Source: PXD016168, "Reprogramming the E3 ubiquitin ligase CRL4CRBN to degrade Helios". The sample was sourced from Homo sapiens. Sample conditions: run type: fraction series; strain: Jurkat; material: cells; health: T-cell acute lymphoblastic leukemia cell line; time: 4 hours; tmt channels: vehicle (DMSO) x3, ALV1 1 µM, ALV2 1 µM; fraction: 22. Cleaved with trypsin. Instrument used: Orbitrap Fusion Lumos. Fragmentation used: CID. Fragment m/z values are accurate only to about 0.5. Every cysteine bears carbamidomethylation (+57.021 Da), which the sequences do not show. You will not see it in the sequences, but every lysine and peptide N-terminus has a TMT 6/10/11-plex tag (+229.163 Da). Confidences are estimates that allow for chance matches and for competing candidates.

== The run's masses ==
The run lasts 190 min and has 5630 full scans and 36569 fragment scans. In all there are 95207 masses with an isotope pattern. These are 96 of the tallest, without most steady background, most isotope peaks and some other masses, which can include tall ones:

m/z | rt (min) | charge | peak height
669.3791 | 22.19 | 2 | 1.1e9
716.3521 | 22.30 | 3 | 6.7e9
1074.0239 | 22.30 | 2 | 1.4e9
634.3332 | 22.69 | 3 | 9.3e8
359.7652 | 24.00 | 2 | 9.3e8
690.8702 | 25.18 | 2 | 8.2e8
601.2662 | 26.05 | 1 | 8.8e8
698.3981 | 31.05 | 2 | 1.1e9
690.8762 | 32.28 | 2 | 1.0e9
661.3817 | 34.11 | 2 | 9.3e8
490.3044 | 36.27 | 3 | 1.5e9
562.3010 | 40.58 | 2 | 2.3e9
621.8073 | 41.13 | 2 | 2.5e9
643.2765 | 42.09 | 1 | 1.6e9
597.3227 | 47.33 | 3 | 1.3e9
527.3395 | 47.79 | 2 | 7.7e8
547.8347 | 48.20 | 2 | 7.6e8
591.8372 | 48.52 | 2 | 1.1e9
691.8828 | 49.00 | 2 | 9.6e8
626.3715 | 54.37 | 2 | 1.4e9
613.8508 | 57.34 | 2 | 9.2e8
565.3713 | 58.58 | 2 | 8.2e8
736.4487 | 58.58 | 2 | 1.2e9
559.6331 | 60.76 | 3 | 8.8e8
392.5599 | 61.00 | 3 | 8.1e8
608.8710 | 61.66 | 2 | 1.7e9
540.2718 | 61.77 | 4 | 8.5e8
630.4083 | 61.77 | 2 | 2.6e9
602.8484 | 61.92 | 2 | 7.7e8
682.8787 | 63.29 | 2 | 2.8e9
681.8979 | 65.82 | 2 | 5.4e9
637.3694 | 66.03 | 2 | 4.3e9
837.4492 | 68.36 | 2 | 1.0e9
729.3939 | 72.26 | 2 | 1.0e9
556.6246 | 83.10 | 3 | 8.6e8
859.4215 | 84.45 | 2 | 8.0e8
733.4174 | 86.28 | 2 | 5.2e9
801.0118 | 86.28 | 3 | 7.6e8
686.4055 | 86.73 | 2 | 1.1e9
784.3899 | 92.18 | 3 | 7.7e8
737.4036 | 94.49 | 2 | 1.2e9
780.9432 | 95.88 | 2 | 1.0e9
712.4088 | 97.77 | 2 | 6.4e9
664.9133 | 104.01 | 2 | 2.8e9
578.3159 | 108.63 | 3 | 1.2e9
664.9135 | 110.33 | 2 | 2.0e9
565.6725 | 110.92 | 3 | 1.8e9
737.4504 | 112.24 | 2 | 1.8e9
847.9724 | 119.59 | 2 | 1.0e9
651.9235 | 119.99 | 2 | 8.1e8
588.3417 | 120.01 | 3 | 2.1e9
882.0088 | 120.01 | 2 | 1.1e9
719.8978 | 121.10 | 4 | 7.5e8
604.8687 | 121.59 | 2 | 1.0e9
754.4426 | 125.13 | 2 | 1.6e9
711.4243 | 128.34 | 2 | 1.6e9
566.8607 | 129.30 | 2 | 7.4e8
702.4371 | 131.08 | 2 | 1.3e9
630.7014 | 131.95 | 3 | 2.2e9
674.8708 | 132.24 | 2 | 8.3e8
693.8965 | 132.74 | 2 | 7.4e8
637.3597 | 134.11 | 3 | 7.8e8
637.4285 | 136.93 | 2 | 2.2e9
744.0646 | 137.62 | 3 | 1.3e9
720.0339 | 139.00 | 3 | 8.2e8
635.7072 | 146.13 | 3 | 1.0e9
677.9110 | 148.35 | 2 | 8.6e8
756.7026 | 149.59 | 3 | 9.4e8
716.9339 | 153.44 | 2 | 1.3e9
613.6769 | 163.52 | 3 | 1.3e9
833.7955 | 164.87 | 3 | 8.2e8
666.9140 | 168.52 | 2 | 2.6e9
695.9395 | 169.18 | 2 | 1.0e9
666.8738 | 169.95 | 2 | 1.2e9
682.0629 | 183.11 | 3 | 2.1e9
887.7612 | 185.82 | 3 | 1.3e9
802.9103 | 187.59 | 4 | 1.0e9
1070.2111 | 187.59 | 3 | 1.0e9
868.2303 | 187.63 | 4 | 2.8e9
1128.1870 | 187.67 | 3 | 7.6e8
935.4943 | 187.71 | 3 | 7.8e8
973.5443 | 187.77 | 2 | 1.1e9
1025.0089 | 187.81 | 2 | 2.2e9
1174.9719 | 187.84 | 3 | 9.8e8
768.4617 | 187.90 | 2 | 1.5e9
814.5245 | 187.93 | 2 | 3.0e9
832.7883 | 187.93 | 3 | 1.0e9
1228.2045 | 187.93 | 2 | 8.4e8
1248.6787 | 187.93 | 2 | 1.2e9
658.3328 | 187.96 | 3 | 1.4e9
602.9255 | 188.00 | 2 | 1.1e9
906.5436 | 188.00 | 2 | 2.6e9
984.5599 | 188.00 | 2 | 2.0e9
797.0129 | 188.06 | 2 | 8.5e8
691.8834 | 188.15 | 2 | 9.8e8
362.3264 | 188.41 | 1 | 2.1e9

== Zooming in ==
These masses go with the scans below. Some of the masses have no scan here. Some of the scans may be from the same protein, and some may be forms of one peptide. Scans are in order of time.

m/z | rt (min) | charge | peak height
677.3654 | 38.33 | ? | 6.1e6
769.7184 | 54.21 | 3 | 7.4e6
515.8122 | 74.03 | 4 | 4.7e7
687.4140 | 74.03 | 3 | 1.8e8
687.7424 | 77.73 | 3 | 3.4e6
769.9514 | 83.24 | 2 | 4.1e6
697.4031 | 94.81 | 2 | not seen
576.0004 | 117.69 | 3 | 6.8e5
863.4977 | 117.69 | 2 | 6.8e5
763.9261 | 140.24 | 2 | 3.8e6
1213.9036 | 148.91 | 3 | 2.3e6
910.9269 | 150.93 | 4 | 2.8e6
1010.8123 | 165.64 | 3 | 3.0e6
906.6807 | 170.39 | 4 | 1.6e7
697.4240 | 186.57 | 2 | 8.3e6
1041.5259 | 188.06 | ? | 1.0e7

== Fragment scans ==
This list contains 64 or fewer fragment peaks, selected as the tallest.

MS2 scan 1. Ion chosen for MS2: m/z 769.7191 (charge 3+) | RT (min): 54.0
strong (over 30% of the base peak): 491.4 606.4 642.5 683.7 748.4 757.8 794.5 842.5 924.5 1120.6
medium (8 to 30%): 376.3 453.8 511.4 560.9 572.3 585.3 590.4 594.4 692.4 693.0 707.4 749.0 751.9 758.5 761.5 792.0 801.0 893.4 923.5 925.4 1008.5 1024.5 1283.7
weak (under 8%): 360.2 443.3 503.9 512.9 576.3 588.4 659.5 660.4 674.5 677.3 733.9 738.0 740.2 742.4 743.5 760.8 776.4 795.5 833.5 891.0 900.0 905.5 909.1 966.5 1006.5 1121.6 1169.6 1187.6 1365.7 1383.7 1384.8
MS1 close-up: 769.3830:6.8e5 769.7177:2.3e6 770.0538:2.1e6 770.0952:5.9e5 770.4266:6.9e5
Candidate peptides:
1) NQSTTYPVYTESTDDK (near certain)
Peak labels:
mz,ion
924.5,b6
757.8,b11^2
748.4,b11-H2O^2
794.5,y5
606.4,y3
842.5,b13-H2O^2
642.5,b9^2
491.4,y2
1120.6,b8
707.4,y4
692.4,y10^2
376.3,y1
923.5,y6
801.0,b12^2
1283.7,b9
560.9,b8^2
1024.5,y7
925.4,b6 M+1
585.3,y8-H2O^2
761.5,b5
594.4,y8^2
792.0,b12-H2O^2
511.4,b7^2
743.5,b5-H2O
909.1,b14^2
1383.7,y10
1187.6,y8
905.5,y6-H2O
1006.5,y7-H2O
966.5,b15^2
660.4,b4
588.4,y3-H2O
900.0,b14-H2O^2
1384.8,b10
1169.6,y8-H2O
776.4,y5-H2O
795.5,y5 M+1
512.9,y7^2
1121.6,b8 M+1
1365.7,y10-H2O

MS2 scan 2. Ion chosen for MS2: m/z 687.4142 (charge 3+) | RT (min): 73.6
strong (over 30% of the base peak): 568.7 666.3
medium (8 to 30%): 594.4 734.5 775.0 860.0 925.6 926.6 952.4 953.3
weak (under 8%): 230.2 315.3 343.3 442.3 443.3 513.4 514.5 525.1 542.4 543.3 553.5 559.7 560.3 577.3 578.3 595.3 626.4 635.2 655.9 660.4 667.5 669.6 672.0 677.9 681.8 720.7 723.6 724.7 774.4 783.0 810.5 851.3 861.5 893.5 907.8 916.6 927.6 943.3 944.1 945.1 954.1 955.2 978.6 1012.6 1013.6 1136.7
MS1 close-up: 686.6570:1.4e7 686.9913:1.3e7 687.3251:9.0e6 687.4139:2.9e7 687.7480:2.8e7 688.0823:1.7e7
Candidate peptides:
1) IVAPISDSPKPPPQR (near certain)
Peak labels:
mz,ion
568.7,y8^2
925.6,b7
734.5,b10^2
594.4,y5
513.4,b3
525.1,y7^2
343.3,b1
595.3,y5 M+1
442.3,b2
514.5,b3 M+1
577.3,y5-NH3
774.4,y12^2
578.3,y5-NH3 M+1

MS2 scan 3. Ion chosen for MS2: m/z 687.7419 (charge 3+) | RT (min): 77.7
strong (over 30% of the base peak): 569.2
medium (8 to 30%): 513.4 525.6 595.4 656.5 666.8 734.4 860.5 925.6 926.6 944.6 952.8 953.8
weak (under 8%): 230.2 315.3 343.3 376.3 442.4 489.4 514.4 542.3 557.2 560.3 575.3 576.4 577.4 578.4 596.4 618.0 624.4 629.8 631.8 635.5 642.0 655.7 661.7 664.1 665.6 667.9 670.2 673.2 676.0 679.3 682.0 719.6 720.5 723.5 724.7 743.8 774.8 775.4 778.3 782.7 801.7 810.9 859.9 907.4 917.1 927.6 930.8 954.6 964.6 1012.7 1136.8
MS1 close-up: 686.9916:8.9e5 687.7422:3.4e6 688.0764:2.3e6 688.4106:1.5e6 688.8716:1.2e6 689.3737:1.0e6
Compared with scan 2, the neutral mass is about 0.98 Da heavier. Shared peaks include scan 2's b1, b2, b3, b7, b10^2, y7^2 and y8^2.
Candidate peptides:
1) IVAPISDSPKPPPQ(deam)R (very likely)
Peak labels:
mz,ion
569.2,y8^2
925.6,b7
734.4,b10^2
595.4,y5
513.4,b3
525.6,y7^2
442.4,b2
670.2,y10^2
343.3,b1
578.4,y5-NH3
1012.7,b8

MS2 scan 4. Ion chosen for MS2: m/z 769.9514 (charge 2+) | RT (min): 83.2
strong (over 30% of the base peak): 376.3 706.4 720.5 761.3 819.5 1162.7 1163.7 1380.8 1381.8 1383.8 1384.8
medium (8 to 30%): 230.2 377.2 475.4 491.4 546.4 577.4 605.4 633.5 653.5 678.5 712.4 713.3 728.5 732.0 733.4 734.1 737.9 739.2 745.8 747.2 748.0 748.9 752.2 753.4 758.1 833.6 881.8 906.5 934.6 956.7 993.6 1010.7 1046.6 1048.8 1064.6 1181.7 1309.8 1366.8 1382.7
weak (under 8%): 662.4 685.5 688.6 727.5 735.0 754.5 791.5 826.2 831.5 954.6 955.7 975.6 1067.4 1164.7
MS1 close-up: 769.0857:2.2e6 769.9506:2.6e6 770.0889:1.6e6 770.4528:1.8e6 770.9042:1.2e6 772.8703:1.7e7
Candidate peptides:
1) FNNTISSAVK (near certain)
Peak labels:
mz,ion
761.3,precursor-H2O^2
720.5,y5
1163.7,b9
376.3,y1
819.5,b5
1162.7,y9
706.4,b4
833.6,y6
1064.6,b8
546.4,y3
633.5,y4
475.4,y2
906.5,b6
605.4,b3
934.6,y7
1048.8,y8
993.6,b7
491.4,b2
577.4,a3
1046.6,b8-H2O
678.5,a4
791.5,a5
688.6,b4-H2O
1164.7,b9 M+1
975.6,b7-H2O

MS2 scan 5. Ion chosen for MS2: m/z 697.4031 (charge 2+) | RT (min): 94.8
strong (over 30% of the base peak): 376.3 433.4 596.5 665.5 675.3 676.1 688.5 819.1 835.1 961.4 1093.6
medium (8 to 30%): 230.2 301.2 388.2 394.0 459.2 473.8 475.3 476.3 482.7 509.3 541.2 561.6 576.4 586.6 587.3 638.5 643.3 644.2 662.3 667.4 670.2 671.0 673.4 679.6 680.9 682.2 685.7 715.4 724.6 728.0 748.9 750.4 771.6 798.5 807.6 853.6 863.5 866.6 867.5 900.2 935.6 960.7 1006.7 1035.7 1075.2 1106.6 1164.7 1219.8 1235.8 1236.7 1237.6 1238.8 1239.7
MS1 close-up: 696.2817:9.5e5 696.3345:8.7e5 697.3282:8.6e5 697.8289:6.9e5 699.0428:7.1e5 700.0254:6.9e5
Candidate peptides:
1) ASAQYITAALR (near certain)
Peak labels:
mz,ion
688.5,precursor-H2O^2
1093.6,y10
750.4,b5
587.3,b4
1106.6,b9
935.6,y8
1219.8,b10
863.5,b6
1006.7,y9
807.6,y7
301.2,b1
1035.7,b8
388.2,b2
459.2,b3

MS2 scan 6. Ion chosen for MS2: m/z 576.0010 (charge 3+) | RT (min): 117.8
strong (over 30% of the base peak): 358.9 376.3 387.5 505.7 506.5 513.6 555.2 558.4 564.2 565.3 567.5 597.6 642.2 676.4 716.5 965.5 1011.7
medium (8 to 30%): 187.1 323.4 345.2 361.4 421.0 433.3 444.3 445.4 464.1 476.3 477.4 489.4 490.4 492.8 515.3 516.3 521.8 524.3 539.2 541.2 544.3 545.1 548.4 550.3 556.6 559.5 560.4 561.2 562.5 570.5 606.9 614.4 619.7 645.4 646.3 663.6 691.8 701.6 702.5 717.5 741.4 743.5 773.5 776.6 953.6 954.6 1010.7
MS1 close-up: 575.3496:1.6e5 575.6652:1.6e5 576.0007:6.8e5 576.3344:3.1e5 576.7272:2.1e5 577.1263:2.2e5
Candidate peptides:
1) GPGM(ox)GAPLVSVAVVAR (very likely)
Peak labels:
mz,ion
642.2,b12^2
716.5,b6
513.6,b9^2
505.7,y10^2
597.6,b11-H2O^2
515.3,y5
717.5,b6 M+1
444.3,y4
464.1,b8^2
645.4,b5
701.6,y7
691.8,b13^2
1010.7,y10
776.6,b15^2
702.5,y7 M+1
345.2,y3
614.4,y6

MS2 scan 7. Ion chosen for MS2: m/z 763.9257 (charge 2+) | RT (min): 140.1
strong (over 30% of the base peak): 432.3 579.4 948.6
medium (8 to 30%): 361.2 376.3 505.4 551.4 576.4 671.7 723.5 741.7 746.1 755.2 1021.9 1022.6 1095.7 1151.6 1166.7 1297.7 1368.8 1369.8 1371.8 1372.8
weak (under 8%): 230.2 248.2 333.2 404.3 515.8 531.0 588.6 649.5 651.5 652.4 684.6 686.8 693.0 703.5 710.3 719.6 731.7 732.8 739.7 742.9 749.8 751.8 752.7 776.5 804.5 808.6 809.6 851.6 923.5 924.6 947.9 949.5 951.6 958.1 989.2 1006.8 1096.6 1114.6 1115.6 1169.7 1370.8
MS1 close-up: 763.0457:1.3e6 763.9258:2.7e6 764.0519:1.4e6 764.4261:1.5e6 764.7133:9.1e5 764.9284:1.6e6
Candidate peptides:
1) MAFPQFAEK (near certain)
Peak labels:
mz,ion
948.6,y6
579.4,b3
432.3,b2
1095.7,y7
1166.7,y8
361.2,b1
376.3,y1
1151.6,b8
551.4,a3
723.5,y4
505.4,y2
576.4,y3
755.2,precursor-H2O^2
1022.6,b7
949.5,y6 M+1
951.6,b6
804.5,b5
404.3,a2
333.2,a1
851.6,y5
776.5,a5
1096.6,y7 M+1

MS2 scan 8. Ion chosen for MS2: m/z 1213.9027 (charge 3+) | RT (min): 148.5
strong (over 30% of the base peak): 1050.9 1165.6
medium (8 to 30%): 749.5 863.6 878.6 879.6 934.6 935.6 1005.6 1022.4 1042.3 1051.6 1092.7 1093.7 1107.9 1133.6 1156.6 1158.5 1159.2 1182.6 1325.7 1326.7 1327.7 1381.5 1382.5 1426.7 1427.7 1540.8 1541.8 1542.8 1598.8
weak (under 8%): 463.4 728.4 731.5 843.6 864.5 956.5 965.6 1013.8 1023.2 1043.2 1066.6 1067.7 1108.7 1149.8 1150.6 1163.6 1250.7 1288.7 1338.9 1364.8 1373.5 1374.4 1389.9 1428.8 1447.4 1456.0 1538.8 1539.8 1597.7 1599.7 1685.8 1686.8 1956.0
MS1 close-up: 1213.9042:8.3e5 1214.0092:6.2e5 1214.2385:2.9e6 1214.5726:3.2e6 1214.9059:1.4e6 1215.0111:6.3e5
Candidate peptides:
1) GSDELFSTCVTNGPFIM(ox)SSNSASAANGNDSK (near certain)
Peak labels:
mz,ion
1050.9,y19^2
1541.8,b12 M+1
1051.6,b17^2
1540.8,b12
1325.7,b10
878.6,b6
1158.5,y21^2
1092.7,y9
934.6,y7
863.6,y6
1427.7,b11 M+1
1093.7,y9 M+1
1426.7,b11
1107.9,y20^2
879.6,b6 M+1
1005.6,y8
935.6,y7 M+1
1022.4,y18^2
749.5,y5
1066.6,b8
864.5,y6 M+1
1597.7,b13
1686.8,y15 M+1
1539.8,y14 M+1
1685.8,y15
1250.7,y11
1364.8,y12
1538.8,y14
1067.7,b8 M+1
1163.6,y10
965.6,b7
843.6,y15^2
463.4,y2

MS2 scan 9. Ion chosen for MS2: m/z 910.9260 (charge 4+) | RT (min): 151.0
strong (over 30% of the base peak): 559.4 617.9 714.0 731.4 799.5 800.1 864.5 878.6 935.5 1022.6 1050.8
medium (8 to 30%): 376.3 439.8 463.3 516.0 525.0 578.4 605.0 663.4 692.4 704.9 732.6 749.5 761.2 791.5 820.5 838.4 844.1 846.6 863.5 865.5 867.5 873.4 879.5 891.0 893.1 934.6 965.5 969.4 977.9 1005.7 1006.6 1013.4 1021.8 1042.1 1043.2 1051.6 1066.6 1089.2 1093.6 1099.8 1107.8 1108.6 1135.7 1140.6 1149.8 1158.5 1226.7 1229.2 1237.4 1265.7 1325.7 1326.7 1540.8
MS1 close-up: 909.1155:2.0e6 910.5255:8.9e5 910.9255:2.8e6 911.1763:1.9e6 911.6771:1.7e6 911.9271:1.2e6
Compared with scan 8, this peptide measures about 0.99 Da heavier. The peaks in common include that scan's b8, b10, b12, y2, y5, y15^2, y18^2 and y21^2.
Candidate peptides:
1) GSDELFSTCVTNGPFIM(ox)SSNSASAAN(deam)GNDSK (very likely)
Peak labels:
mz,ion
799.5,b13^2
1022.6,y18^2
864.5,y6
935.5,y7
714.0,b11^2
878.6,b6
731.4,b5
844.1,y15^2
1325.7,b10
692.4,y4
1158.5,y21^2
1093.6,y9
749.5,y5
578.4,y3
463.3,y2
1066.6,b8
1265.7,b22-H2O^2
1226.7,b9
732.6,b5 M+1
1006.6,y8
1326.7,b10 M+1
879.5,b6 M+1
865.5,y6 M+1
1540.8,b12
376.3,y1

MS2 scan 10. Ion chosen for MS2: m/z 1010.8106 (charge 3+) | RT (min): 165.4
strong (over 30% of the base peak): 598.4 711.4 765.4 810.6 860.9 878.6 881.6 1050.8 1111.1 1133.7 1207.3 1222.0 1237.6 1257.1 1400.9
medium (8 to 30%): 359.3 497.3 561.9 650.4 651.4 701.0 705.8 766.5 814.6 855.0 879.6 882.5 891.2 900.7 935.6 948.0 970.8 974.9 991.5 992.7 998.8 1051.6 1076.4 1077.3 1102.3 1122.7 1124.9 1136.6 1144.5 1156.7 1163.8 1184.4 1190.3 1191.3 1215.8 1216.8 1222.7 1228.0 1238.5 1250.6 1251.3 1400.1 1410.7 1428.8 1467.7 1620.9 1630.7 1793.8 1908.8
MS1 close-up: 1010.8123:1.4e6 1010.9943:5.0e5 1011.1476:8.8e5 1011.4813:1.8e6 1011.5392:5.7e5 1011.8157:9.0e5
Candidate peptides:
1) SFADDIGSNNCGYYDLQAVLTHQGR (near certain)
Peak labels:
mz,ion
711.4,y6
878.6,b6
1111.1,b18^2
881.6,y8
765.4,b5
1133.7,y20^2
810.6,y7
1400.9,y12
1237.6,y11
598.4,y5
561.9,y10^2
1630.7,b13
650.4,b4
1250.6,b10
992.7,y9-NH3
935.6,b7
1122.7,y10
1136.6,b9
1908.8,b15
497.3,y4
1410.7,b11
701.0,y12^2
705.8,b11^2
991.5,y9-H2O
1400.1,b23^2
1793.8,b14
1102.3,b18-H2O^2
1467.7,b12
879.6,b6 M+1
948.0,y16^2
1077.3,y19^2
882.5,y8 M+1
1238.5,y11 M+1
1620.9,y14
1428.8,b24^2
766.5,b5 M+1
891.2,y15^2
651.4,b4 M+1

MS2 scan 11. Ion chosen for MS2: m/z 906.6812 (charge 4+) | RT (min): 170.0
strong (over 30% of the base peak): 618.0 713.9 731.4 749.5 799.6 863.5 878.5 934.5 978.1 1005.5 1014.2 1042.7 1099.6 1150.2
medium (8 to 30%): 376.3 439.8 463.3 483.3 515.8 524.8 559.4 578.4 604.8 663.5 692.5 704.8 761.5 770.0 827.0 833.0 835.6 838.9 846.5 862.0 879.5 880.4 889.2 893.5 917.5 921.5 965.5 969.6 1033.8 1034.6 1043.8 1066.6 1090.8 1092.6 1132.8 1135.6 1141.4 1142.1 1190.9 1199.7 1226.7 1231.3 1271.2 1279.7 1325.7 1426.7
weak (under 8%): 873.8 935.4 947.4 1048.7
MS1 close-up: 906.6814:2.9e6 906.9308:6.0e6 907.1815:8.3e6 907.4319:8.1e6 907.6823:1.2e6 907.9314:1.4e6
Against scan 8, the neutral mass is about 15.99 Da lighter. Recurring here: that scan's b10, b11, y2, y5, y6, y7, y8 and y9. Moved by the same mass, divided by the ion's charge: scan 8's y15^2 to 835.6, y18^2 to 1014.2, y19^2 to 1042.7, y20^2 to 1099.6, y21^2 to 1150.2.
Candidate peptides:
1) GSDELFSTCVTNGPFIMSSNSASAANGNDSK (near certain)
Peak labels:
mz,ion
799.6,b13^2
1042.7,y19^2
1014.2,y18^2
1150.2,y21^2
878.5,b6
1099.6,y20^2
731.4,b5
749.5,y5
863.5,y6
978.1,b16^2
934.5,y7
1005.5,y8
713.9,b11^2
835.6,y15^2
1066.6,b8
1325.7,b10
1092.6,y9
965.5,b7 or y17^2
1199.7,y22^2
770.0,y14^2
1226.7,b9
846.5,y6-NH3
463.3,y2
578.4,y3
692.5,y4
921.5,b15^2
879.5,b6 M+1
376.3,y1
1231.3,b21^2
1426.7,b11
1279.7,y23^2
1048.7,b8-H2O
947.4,b7-H2O
935.4,y7 M+1

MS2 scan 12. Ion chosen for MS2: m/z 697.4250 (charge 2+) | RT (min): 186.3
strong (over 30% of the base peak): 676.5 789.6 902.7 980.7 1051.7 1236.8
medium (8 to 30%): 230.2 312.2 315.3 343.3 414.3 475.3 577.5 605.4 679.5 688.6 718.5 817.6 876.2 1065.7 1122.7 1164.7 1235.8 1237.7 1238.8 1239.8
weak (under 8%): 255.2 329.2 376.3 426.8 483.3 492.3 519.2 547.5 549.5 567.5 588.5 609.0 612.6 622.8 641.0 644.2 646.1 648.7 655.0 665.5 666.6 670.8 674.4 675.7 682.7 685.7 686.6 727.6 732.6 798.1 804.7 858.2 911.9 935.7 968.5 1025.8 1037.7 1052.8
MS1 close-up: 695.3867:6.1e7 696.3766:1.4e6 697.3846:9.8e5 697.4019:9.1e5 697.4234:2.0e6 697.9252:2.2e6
Candidate peptides:
1) IAYVLLYGPR (near certain)
Peak labels:
mz,ion
1051.7,y9
902.7,b6
789.6,b5
676.5,b4
980.7,y8
343.3,b1
817.6,y7
577.5,b3
414.3,b2
1065.7,b7
315.3,a1
688.6,precursor-H2O^2
718.5,y6
1122.7,b8
475.3,y4-NH3
312.2,y3-NH3
605.4,y5
492.3,y4
255.2,y2-NH3
549.5,a3
329.2,y3
1037.7,a7
1052.8,y9 M+1
588.5,y5-NH3

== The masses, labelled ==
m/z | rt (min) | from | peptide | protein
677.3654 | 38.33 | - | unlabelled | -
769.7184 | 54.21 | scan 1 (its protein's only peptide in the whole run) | NQSTTYPVYTESTDDK | APC (rests on one peptide)
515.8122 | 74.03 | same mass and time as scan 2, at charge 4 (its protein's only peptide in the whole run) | IVAPISDSPKPPPQR | PGLS (rests on one peptide)
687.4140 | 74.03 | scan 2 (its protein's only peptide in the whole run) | IVAPISDSPKPPPQR | PGLS (rests on one peptide)
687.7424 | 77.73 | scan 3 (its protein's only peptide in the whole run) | IVAPISDSPKPPPQ(deam)R | PGLS (rests on one peptide)
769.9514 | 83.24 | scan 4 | FNNTISSAVK | RWDD4
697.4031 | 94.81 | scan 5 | ASAQYITAALR | USP14
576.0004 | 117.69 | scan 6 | GPGM(ox)GAPLVSVAVVAR | OSGEP
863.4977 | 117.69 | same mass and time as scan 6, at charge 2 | GPGM(ox)GAPLVSVAVVAR | OSGEP
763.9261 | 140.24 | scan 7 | MAFPQFAEK | USP14
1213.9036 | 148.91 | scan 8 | GSDELFSTCVTNGPFIM(ox)SSNSASAANGNDSK | PTBP1
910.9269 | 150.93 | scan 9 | GSDELFSTCVTNGPFIM(ox)SSNSASAAN(deam)GNDSK | PTBP1
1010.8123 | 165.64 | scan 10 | SFADDIGSNNCGYYDLQAVLTHQGR | USP14
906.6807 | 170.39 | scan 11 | GSDELFSTCVTNGPFIMSSNSASAANGNDSK | PTBP1
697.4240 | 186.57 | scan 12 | IAYVLLYGPR | USP14
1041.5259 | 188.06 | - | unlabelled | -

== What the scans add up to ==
- Scans 5, 7, 10 and 12: 4 peptides of Ubiquitin carboxyl-terminal hydrolase 14 (USP14, P54578). These scans cover residues 147-157, 181-189, 405-429 and 474-483 of its 494 residues.